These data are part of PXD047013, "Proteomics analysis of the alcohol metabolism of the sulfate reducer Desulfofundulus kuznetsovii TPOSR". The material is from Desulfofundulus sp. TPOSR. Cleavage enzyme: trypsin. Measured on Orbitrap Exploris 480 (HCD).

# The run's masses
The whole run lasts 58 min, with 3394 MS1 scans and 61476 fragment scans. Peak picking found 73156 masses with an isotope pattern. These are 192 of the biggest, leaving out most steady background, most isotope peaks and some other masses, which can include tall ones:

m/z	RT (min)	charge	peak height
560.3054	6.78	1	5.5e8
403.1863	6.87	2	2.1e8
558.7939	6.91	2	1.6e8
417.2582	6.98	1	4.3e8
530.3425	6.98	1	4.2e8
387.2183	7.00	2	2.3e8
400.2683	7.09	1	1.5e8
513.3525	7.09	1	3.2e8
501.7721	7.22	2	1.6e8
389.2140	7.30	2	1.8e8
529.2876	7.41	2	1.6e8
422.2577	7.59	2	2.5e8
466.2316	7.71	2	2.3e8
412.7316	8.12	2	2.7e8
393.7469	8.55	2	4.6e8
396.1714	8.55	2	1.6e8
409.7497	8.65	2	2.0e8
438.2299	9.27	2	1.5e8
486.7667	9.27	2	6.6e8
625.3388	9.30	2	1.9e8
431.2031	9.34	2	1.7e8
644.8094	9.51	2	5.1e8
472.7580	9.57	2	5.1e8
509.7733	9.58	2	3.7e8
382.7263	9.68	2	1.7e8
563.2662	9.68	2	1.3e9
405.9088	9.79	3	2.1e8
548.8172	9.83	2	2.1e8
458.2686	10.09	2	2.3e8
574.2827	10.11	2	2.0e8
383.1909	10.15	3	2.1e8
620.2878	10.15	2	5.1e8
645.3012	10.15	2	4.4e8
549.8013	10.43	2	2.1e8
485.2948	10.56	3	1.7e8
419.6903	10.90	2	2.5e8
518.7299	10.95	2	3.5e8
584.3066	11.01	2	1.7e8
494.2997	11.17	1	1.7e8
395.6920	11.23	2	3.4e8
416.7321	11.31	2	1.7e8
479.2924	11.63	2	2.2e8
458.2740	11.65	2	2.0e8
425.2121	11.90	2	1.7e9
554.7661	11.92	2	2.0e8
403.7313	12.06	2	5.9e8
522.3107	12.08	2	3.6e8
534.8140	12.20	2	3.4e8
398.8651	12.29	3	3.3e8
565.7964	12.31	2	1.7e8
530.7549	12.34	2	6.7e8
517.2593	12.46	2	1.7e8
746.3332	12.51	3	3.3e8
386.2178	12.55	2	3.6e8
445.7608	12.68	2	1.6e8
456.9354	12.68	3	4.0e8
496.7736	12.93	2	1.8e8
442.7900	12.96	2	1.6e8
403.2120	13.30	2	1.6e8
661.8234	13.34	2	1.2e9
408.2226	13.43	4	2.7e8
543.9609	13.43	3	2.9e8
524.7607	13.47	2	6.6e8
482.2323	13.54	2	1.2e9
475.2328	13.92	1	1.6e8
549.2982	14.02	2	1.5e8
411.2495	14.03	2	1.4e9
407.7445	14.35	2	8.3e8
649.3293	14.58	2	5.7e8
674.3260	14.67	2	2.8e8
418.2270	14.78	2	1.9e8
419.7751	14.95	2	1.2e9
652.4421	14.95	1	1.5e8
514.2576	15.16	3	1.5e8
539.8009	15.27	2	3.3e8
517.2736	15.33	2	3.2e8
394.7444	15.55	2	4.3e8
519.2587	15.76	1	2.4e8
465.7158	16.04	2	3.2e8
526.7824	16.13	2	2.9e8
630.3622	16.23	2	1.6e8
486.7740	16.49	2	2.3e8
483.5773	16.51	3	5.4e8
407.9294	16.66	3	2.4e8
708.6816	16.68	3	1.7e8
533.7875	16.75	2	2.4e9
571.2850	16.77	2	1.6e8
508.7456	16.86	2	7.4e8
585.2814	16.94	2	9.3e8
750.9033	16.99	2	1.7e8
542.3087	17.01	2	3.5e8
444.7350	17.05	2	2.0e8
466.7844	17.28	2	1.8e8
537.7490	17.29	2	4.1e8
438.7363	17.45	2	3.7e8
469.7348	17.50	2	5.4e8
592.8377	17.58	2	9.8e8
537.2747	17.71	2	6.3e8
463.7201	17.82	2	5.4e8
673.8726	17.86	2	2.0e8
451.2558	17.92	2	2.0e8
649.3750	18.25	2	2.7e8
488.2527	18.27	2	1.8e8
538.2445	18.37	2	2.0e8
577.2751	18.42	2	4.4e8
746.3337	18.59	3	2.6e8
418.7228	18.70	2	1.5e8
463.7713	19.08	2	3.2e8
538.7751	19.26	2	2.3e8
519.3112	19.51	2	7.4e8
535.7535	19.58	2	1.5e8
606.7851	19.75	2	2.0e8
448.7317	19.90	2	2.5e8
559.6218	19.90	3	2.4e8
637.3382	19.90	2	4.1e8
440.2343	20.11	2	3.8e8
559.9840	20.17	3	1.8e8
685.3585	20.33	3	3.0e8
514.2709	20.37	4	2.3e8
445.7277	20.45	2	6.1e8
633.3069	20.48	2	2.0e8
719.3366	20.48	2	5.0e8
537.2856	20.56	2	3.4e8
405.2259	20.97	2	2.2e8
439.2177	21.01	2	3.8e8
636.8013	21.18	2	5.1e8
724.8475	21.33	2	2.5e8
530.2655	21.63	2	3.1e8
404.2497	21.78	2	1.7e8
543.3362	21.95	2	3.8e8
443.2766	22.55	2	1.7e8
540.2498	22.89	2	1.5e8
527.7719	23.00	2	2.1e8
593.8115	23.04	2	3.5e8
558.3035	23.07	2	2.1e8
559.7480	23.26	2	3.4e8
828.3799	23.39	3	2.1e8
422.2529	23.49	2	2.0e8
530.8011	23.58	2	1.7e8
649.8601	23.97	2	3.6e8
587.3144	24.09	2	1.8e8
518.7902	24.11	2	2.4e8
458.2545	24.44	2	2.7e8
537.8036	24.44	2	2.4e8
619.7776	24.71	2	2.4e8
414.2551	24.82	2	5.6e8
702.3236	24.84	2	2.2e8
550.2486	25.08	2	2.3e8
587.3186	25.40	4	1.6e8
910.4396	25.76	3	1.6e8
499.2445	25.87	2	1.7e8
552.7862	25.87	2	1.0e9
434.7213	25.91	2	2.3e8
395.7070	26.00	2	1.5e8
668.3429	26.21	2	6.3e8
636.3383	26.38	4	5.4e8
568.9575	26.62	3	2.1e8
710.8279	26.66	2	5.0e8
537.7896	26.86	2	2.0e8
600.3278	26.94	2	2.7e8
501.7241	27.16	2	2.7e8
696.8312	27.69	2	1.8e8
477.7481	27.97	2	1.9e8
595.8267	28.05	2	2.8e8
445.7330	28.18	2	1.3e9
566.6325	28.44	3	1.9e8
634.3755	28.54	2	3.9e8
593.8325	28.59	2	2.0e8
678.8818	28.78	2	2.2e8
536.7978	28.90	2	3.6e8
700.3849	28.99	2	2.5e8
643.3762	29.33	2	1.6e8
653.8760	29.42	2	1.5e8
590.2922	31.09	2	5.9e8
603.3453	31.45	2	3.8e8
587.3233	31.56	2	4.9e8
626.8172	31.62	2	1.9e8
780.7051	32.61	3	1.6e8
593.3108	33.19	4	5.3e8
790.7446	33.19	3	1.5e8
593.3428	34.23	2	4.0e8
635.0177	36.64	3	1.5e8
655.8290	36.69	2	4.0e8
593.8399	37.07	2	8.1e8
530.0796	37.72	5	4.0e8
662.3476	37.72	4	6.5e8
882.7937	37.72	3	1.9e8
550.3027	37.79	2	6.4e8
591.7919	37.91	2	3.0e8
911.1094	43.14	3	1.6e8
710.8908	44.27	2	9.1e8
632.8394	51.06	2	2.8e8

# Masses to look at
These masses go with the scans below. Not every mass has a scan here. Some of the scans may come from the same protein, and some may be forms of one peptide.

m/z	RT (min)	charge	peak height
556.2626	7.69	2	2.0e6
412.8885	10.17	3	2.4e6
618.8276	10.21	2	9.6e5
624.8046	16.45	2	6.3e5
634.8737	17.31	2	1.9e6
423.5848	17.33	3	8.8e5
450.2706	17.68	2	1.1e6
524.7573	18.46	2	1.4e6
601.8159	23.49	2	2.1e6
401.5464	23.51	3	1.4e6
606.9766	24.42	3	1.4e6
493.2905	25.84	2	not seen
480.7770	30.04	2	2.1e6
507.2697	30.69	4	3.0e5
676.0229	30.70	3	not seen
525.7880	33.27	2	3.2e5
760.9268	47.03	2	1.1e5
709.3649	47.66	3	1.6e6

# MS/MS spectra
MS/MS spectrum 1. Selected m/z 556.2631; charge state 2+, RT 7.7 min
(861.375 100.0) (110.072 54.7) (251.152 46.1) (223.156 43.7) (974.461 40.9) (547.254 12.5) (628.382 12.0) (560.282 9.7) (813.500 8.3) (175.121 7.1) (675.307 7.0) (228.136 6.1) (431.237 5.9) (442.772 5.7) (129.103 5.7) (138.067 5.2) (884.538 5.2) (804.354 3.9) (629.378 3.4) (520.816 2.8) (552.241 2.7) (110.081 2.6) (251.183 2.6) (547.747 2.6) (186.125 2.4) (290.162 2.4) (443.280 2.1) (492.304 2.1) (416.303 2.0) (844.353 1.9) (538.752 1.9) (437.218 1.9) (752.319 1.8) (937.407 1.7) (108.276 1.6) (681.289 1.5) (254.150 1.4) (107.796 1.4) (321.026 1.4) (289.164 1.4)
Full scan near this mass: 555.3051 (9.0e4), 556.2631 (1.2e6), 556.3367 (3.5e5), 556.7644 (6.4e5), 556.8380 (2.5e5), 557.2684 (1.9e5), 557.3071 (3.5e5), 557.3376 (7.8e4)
First choice: HLGEDEAANR - 0.99
Source protein: Isocitrate dehydrogenase (NAD+) (SAMN02745219_02406, A0A1M6ISS6, Desulfofundulus thermosubterraneus)
Fragment matches: 110.072 [imm. H], 175.121 [y1], 223.156 [a2], 251.152 [b2], 289.164 [y2], 290.162 [b3-H2O], 431.237 [y4], 437.218 [b4], 547.254 [p-H2O^2+], 547.747 [p-NH3^2+], 552.241 [b5], 560.282 [y5], 675.307 [y6], 681.289 [b6], 752.319 [b7], 804.354 [y7], 844.353 [y8-NH3], 861.375 [y8], 937.407 [b9], 974.461 [y9]

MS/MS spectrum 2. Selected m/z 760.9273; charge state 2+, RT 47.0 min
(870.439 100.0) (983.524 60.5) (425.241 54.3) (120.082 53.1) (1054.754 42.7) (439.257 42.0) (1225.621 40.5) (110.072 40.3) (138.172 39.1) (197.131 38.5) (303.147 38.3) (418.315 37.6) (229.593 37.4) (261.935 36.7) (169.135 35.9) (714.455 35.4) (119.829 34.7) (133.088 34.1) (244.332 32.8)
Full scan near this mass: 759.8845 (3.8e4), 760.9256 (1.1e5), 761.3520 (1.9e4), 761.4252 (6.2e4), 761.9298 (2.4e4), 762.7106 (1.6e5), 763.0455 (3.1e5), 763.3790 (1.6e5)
First choice: VPVEILPIDLEHF - 0.90
Source protein: DUF1638 domain-containing protein (SAMN02745219_01781, A0A1M6GPN2, Desulfofundulus thermosubterraneus)
Fragment matches: 110.072 [imm. H], 120.082 [imm. F], 169.135 [a2], 197.131 [b2], 303.147 [y2], 425.241 [b4], 439.257 [internal PVEI], 870.439 [y7], 983.524 [y8]

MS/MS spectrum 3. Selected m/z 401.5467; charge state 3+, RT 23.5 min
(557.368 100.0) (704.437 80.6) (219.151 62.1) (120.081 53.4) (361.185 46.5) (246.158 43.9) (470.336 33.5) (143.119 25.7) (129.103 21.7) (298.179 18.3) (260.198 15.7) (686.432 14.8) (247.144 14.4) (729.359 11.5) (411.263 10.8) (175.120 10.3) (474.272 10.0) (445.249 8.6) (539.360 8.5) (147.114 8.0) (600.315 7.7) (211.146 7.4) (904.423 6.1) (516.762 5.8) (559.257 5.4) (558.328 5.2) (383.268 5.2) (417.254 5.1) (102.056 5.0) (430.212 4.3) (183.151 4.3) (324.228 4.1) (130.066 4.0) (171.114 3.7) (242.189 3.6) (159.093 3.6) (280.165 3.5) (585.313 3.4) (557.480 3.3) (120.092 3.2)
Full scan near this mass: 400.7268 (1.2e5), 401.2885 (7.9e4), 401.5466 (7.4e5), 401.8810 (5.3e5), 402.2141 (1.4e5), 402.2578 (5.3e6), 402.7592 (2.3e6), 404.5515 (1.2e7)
First choice: GLKWDEIDAR - 0.99
Source protein: DUF1638 domain-containing protein (SAMN02745219_01781, A0A1M6GPN2, Desulfofundulus thermosubterraneus)
Fragment matches: 102.056 [imm. E], 143.119 [a2], 159.093 [imm. W], 171.114 [b2], 175.120 [y1], 246.158 [y2], 361.185 [y3], 430.212 [internal KWD], 474.272 [y4], 516.762 [y8^2+], 559.257 [internal KWDE], 600.315 [b5], 729.359 [b6], 904.423 [y7]

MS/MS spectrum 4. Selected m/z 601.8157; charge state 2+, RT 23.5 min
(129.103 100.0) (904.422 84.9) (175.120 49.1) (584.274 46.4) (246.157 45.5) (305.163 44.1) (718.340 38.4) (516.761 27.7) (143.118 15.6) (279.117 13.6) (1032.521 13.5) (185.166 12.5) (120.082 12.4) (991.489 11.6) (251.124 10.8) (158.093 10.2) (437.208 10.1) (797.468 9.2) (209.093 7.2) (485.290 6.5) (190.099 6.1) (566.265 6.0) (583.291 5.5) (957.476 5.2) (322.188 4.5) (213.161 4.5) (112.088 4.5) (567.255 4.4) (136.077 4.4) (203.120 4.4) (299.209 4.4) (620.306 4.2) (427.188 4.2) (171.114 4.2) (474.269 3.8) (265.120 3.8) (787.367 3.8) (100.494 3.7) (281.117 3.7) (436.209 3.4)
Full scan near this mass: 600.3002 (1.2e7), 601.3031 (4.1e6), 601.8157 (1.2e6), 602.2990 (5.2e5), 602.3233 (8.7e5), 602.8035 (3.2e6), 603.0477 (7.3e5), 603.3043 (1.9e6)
Same neutral mass as scan 3, in a different charge state and at about the same time. The peaks in common include that scan's b2, y1, y2, y4, y7 and y8^2+.
First choice: GLKWDEIDAR - 0.99
Source protein: DUF1638 domain-containing protein (SAMN02745219_01781, A0A1M6GPN2, Desulfofundulus thermosubterraneus)
Fragment matches: 112.088 [imm. R-NH3], 143.118 [a2], 158.093 [y1-NH3], 171.114 [b2], 175.120 [y1], 246.157 [y2], 299.209 [b3], 474.269 [y4], 485.290 [b4], 516.761 [y8^2+], 583.291 [b5-NH3], 718.340 [y6], 904.422 [y7], 957.476 [b8], 1032.521 [y8]

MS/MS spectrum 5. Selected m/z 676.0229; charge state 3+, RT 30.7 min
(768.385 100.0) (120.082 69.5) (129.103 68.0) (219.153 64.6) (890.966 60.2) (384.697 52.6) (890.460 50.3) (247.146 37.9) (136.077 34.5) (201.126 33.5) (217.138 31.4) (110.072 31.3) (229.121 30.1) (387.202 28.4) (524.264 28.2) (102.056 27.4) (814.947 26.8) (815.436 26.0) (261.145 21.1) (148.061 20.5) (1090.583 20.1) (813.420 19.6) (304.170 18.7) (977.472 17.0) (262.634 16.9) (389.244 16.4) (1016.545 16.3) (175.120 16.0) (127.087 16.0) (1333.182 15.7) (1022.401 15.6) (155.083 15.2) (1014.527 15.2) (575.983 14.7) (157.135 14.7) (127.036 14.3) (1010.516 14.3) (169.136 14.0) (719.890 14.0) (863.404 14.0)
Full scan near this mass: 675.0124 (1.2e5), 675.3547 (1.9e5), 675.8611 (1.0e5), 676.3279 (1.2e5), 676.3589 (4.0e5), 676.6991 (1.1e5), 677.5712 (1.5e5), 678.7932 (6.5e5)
First choice: FVGVGEKLDALEPFHPDR - 0.90
Source protein: Signal recognition particle protein (ffh, A0A1M6KU80, Desulfofundulus thermosubterraneus)
Fragment matches: 102.056 [imm. E], 110.072 [imm. H], 120.082 [imm. F], 175.120 [y1], 201.126 [internal LD-CO], 219.153 [a2], 229.121 [internal LD], 247.146 [b2], 262.634 [y4^2+], 304.170 [b3], 384.697 [y6^2+], 387.202 [y3], 524.264 [y4], 768.385 [y6], 890.460 [y16^2+], 890.966 [y16^2+ M+1], 1010.516 [y8], 1016.545 [b10]

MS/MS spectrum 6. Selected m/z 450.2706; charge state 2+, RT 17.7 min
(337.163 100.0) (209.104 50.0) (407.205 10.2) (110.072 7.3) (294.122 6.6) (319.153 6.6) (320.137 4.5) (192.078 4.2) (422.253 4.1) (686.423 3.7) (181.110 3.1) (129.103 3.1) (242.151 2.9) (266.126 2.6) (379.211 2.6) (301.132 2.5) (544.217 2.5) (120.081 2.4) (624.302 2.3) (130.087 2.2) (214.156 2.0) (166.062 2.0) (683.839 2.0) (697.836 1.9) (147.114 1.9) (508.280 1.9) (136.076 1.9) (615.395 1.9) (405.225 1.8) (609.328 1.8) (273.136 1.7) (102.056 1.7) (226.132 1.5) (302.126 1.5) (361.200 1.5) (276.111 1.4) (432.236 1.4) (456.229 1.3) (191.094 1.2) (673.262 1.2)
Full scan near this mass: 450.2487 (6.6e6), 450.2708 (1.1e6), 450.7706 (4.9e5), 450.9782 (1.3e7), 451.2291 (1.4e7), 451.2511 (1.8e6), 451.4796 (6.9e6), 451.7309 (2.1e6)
First choice: GGVAANIGIK - 0.45
Source protein: CoA-substrate-specific enzyme activase, putative (SAMN02745219_03170, A0A1M6LK93, Desulfofundulus thermosubterraneus), if the peptide is right
Fragment matches: 129.103 [y1-H2O], 130.087 [y1-NH3], 147.114 [y1], 686.423 [y7]

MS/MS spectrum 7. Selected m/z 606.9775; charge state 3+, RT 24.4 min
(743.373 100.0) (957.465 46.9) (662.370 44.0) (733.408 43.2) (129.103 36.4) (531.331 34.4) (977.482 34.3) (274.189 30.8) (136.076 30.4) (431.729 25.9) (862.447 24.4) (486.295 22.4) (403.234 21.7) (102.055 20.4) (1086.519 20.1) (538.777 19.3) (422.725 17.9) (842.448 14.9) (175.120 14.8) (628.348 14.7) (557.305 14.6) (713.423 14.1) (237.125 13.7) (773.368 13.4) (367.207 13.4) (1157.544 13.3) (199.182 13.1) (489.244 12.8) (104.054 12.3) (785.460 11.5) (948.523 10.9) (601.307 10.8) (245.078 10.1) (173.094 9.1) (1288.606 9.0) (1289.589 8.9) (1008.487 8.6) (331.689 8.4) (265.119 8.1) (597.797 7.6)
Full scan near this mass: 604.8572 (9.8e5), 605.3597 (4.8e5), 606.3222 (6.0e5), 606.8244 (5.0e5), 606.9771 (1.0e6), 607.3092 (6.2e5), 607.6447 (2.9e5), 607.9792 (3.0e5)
First choice: GRLTEADVDEAMKEVR - 0.99
Source protein: Signal recognition particle protein (ffh, A0A1M6KU80, Desulfofundulus thermosubterraneus)
Fragment matches: 102.055 [imm. E], 104.054 [imm. M], 175.120 [y1], 245.078 [internal DE], 274.189 [y2], 331.689 [y5^2+], 367.207 [y6^2+], 403.234 [y3], 422.725 [y7-H2O^2+], 431.729 [y7^2+], 489.244 [y8^2+], 531.331 [y4], 538.777 [y9^2+], 557.305 [b5], 601.307 [p-NH3^3+], 628.348 [b6], 662.370 [y5], 733.408 [y6], 743.373 [b7], 773.368 [b14^2+], 842.448 [b8], 862.447 [y7], 957.465 [b9], 977.482 [y8], 1086.519 [b10], 1157.544 [b11], 1288.606 [b12]

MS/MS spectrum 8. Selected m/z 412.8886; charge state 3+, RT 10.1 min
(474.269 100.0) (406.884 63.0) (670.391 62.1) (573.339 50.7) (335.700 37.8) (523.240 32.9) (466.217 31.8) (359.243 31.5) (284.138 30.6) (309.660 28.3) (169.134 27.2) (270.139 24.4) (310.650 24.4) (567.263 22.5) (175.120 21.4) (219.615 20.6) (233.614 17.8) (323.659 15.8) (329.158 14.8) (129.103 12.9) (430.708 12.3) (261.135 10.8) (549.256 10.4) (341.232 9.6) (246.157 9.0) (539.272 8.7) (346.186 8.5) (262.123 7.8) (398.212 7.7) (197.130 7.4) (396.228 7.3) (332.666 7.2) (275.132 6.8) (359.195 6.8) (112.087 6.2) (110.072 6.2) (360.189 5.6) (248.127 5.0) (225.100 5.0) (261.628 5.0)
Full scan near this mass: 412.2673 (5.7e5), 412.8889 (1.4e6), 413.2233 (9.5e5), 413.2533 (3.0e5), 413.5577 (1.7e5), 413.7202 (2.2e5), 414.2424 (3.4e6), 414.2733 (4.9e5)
First choice: GDRHTPVDIAR - 0.99
Source protein: Signal recognition particle protein (ffh, A0A1M6KU80, Desulfofundulus thermosubterraneus)
Fragment matches: 110.072 [imm. H], 112.087 [imm. R-NH3], 169.134 [internal PV-CO], 175.120 [y1], 197.130 [internal PV], 225.100 [b4-NH3^2+], 233.614 [b4^2+], 246.157 [y2], 275.132 [b5-H2O^2+], 284.138 [b5^2+], 323.659 [b6-H2O^2+], 329.158 [b3], 332.666 [b6^2+], 335.700 [y6^2+], 341.232 [y3-H2O], 359.243 [y3], 406.884 [p-H2O^3+], 430.708 [b8-H2O^2+], 466.217 [b4], 474.269 [y4], 539.272 [a5], 549.256 [b5-H2O], 567.263 [b5], 573.339 [y5], 670.391 [y6]

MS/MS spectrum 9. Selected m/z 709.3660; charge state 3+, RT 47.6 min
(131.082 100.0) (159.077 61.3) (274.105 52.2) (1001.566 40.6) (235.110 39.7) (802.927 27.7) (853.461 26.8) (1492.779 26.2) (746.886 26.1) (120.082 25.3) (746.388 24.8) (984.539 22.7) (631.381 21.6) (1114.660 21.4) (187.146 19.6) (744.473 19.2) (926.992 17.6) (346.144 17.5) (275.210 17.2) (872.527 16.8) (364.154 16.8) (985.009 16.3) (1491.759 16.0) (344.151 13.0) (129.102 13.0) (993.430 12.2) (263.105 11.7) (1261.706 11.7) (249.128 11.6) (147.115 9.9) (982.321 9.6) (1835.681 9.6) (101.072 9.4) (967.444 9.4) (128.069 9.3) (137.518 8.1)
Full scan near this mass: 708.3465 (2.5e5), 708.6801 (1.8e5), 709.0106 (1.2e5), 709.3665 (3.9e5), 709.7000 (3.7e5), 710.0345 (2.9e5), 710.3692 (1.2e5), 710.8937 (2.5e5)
First choice: SADFTLDDFLEQLQEVKK - 0.99
Source protein: Signal recognition particle protein (ffh, A0A1M6KU80, Desulfofundulus thermosubterraneus)
Fragment matches: 101.072 [imm. Q], 120.082 [imm. F], 129.102 [y1-H2O], 131.082 [a2], 147.115 [y1], 159.077 [b2], 235.110 [internal DF-CO], 263.105 [internal DF], 274.105 [b3], 275.210 [y2], 346.144 [internal DFT-H2O], 364.154 [internal DFT], 631.381 [y5], 744.473 [y6], 746.388 [y12^2+], 746.886 [y12^2+ M+1], 802.927 [y13^2+], 853.461 [y14^2+], 872.527 [y7], 926.992 [y15^2+], 984.539 [y8-NH3], 1001.566 [y8], 1114.660 [y9], 1261.706 [y10], 1491.759 [y12]

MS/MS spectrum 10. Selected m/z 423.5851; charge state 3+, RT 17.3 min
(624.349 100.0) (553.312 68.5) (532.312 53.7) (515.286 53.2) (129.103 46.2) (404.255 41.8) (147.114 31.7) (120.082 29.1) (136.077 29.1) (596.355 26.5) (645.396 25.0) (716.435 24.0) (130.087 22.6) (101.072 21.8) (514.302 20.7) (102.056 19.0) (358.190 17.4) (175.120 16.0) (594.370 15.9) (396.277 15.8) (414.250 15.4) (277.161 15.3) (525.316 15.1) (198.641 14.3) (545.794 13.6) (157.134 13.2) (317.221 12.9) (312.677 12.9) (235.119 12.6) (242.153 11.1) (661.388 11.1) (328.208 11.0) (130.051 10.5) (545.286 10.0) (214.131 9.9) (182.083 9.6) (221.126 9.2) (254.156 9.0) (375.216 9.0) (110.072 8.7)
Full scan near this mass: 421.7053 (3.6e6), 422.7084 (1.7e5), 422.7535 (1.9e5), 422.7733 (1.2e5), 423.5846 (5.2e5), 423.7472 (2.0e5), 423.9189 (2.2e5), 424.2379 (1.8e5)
First choice: GRPIEAIQSGLK - 0.99
Source protein: CoA-substrate-specific enzyme activase, putative (SAMN02745219_03170, A0A1M6LK93, Desulfofundulus thermosubterraneus)
Fragment matches: 101.072 [imm. Q], 102.056 [imm. E], 129.103 [y1-H2O], 130.087 [y1-NH3], 147.114 [y1], 214.131 [b2], 242.153 [internal IQ], 277.161 [b5^2+], 312.677 [b6^2+], 317.221 [y3], 404.255 [y4], 514.302 [y5-H2O], 515.286 [y5-NH3], 525.316 [a5], 532.312 [y5], 553.312 [b5], 596.355 [a6], 624.349 [b6], 645.396 [y6], 716.435 [y7]

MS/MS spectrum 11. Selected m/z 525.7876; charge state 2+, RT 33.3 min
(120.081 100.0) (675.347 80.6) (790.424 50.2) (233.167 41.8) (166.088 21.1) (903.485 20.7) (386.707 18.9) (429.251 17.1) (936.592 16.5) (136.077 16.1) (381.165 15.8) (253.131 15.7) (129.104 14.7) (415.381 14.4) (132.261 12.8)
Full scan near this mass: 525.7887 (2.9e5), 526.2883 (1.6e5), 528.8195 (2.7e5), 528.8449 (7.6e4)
First choice: FLGKDNPLF - 0.99
Source protein: Signal recognition particle protein (ffh, A0A1M6KU80, Desulfofundulus thermosubterraneus)
Fragment matches: 120.081 [imm. F], 166.088 [y1], 233.167 [a2], 386.707 [b7^2+], 429.251 [b4-NH3], 675.347 [b6], 790.424 [y7], 903.485 [y8]

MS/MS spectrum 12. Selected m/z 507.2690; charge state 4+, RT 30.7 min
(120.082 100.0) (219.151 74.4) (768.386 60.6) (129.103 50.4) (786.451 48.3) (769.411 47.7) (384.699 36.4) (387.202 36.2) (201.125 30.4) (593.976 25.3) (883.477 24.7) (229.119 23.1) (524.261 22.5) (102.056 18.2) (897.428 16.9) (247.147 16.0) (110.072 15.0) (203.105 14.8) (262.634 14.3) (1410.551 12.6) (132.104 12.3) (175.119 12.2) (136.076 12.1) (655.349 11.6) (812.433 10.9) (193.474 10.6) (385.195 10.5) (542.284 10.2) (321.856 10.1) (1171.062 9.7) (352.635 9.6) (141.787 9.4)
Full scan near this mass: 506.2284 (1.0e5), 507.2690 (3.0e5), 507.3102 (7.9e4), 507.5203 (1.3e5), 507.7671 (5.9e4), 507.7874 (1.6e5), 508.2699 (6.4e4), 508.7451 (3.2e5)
The same neutral mass as scan 5, in a different charge state and at about the same time. The peaks in common include that scan's b2, y1, y3, y4, y4^2+, y6 and y6^2+.
First choice: FVGVGEKLDALEPFHPDR - 0.90
Source protein: Signal recognition particle protein (ffh, A0A1M6KU80, Desulfofundulus thermosubterraneus)
Fragment matches: 102.056 [imm. E], 110.072 [imm. H], 120.082 [imm. F], 175.119 [y1], 201.125 [internal LD-CO], 219.151 [a2], 229.119 [internal LD], 247.147 [b2], 262.634 [y4^2+], 384.699 [y6^2+], 387.202 [y3], 524.261 [y4], 593.976 [y16^3+], 768.386 [y6], 897.428 [y7]

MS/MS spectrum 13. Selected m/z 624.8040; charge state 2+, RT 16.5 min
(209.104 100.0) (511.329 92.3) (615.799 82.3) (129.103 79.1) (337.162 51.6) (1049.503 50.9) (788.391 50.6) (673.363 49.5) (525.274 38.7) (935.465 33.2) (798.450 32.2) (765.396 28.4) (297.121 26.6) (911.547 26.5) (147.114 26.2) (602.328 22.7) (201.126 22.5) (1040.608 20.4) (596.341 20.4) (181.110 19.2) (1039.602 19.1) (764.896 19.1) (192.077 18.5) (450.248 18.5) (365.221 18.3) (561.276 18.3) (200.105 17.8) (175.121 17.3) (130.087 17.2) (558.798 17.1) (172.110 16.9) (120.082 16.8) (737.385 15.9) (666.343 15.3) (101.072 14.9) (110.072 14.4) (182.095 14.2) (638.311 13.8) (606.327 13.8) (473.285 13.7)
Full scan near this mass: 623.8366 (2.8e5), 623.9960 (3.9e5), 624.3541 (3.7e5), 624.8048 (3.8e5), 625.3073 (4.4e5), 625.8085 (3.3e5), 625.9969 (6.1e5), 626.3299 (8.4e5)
First choice: QANFDAEQVAR - 0.99
Source protein: Signal recognition particle protein (ffh, A0A1M6KU80, Desulfofundulus thermosubterraneus)
Fragment matches: 101.072 [a1], 120.082 [imm. F], 172.110 [a2], 175.121 [y1], 182.095 [b2-H2O], 200.105 [b2], 297.121 [b3-NH3], 473.285 [y4], 602.328 [y5], 615.799 [p-H2O^2+], 673.363 [y6], 788.391 [y7], 935.465 [y8], 1049.503 [y9]

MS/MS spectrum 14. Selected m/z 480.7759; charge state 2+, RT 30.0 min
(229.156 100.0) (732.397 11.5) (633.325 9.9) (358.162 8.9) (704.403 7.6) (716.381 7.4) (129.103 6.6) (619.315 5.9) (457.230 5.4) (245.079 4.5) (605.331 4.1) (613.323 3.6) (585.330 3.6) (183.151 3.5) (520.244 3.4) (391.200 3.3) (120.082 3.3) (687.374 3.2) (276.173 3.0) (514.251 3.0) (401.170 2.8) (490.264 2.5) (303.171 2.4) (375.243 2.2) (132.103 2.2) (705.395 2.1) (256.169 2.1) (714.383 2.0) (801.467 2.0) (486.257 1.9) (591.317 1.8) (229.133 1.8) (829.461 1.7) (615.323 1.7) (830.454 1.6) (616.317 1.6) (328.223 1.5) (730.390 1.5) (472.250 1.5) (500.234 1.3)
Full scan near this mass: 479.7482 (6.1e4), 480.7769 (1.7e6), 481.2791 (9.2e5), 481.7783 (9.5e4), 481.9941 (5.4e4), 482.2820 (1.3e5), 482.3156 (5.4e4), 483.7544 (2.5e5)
First choice: FKDEIVPL - 0.99
Source protein: Acetyl-CoA acetyltransferase (SAMN02745219_01817, A0A1M6GSN5, Desulfofundulus thermosubterraneus)
Fragment matches: 120.082 [imm. F], 132.103 [y1], 229.156 [y2], 245.079 [internal DE], 276.173 [b2], 328.223 [y3], 358.162 [internal DEI], 391.200 [b3], 457.230 [internal DEIV], 486.257 [internal KDEI], 520.244 [b4], 605.331 [a5], 615.323 [b5-H2O], 633.325 [b5], 704.403 [a6], 714.383 [b6-H2O], 732.397 [b6], 829.461 [b7]

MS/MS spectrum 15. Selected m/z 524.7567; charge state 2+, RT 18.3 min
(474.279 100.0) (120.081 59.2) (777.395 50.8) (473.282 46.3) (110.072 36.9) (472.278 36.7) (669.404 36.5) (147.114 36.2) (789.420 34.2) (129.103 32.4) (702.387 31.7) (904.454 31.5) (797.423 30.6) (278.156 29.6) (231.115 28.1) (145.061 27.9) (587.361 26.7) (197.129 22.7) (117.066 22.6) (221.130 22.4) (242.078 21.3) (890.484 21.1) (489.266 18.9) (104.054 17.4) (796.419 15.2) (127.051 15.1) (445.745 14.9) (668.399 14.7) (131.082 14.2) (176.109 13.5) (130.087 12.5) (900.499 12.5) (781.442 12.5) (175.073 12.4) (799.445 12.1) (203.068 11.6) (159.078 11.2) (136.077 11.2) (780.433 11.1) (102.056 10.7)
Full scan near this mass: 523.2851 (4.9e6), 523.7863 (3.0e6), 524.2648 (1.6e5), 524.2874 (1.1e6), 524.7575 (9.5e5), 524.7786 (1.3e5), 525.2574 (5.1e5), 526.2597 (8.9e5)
First choice: GSDSDLPVMK - 0.99
Source protein: N5-carboxyaminoimidazole ribonucleotide mutase (purE, A0A1M6IVV6, Desulfofundulus thermosubterraneus)
Fragment matches: 104.054 [imm. M], 117.066 [a2], 127.051 [b2-H2O], 129.103 [y1-H2O], 130.087 [y1-NH3], 145.061 [b2], 147.114 [y1], 242.078 [b3-H2O], 278.156 [y2], 474.279 [y4], 587.361 [y5], 702.387 [y6], 789.420 [y7], 904.454 [y8]

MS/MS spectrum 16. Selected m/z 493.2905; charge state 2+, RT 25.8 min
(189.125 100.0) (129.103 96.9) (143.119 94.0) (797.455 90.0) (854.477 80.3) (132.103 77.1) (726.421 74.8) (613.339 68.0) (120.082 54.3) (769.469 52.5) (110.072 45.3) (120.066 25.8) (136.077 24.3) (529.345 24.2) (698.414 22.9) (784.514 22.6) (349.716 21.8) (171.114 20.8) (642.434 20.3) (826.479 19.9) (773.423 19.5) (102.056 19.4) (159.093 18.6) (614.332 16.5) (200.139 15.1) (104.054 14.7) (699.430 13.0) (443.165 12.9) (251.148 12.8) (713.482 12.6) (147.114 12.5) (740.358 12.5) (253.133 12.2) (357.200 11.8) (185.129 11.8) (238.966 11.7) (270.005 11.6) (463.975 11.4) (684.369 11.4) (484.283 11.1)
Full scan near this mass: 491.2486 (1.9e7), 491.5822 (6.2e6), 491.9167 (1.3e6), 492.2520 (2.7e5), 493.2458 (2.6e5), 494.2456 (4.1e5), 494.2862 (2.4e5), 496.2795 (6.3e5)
First choice: IVRDELAGL - 0.99
Source protein: Signal recognition particle protein (ffh, A0A1M6KU80, Desulfofundulus thermosubterraneus)
Fragment matches: 102.056 [imm. E], 132.103 [y1], 171.114 [y2-H2O], 189.125 [y2], 484.283 [b4], 613.339 [b5], 726.421 [b6], 773.423 [y7], 797.455 [b7], 826.479 [a8], 854.477 [b8]

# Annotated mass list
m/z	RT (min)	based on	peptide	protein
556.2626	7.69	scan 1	HLGEDEAANR	Isocitrate dehydrogenase (NAD+) (A0A1M6ISS6)
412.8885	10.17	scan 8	GDRHTPVDIAR	ffh
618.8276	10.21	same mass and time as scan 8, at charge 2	GDRHTPVDIAR	ffh
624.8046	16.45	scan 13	QANFDAEQVAR	ffh
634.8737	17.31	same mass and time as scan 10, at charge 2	GRPIEAIQSGLK	CoA-substrate-specific enzyme activase, putative (A0A1M6LK93)
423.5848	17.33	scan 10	GRPIEAIQSGLK	CoA-substrate-specific enzyme activase, putative (A0A1M6LK93)
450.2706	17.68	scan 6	GGVAANIGIK (only a guess)	CoA-substrate-specific enzyme activase, putative (A0A1M6LK93), if the peptide is right
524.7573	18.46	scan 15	GSDSDLPVMK	purE
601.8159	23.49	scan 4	GLKWDEIDAR	DUF1638 domain-containing protein (A0A1M6GPN2)
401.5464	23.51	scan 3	GLKWDEIDAR	DUF1638 domain-containing protein (A0A1M6GPN2)
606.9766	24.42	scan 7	GRLTEADVDEAMKEVR	ffh
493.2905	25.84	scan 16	IVRDELAGL	ffh
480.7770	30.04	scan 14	FKDEIVPL	Acetyl-CoA acetyltransferase (A0A1M6GSN5)
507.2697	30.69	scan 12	FVGVGEKLDALEPFHPDR	ffh
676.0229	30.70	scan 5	FVGVGEKLDALEPFHPDR	ffh
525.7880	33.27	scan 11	FLGKDNPLF	ffh
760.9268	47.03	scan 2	VPVEILPIDLEHF	DUF1638 domain-containing protein (A0A1M6GPN2)
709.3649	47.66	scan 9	SADFTLDDFLEQLQEVKK	ffh

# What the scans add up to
- Scans 2, 3 and 4: 2 peptides of DUF1638 domain-containing protein (SAMN02745219_01781, A0A1M6GPN2, Desulfofundulus thermosubterraneus). These scans cover residues 121-130 and 163-175 of its 188 residues.
- Scans 5, 7, 8, 9, 11, 12, 13 and 16: 7 peptides of Signal recognition particle protein (ffh, A0A1M6KU80, Desulfofundulus thermosubterraneus). These scans cover residues 12-27, 69-77, 154-164, 263-280, 299-309, 316-333 and 439-447 of its 447 residues.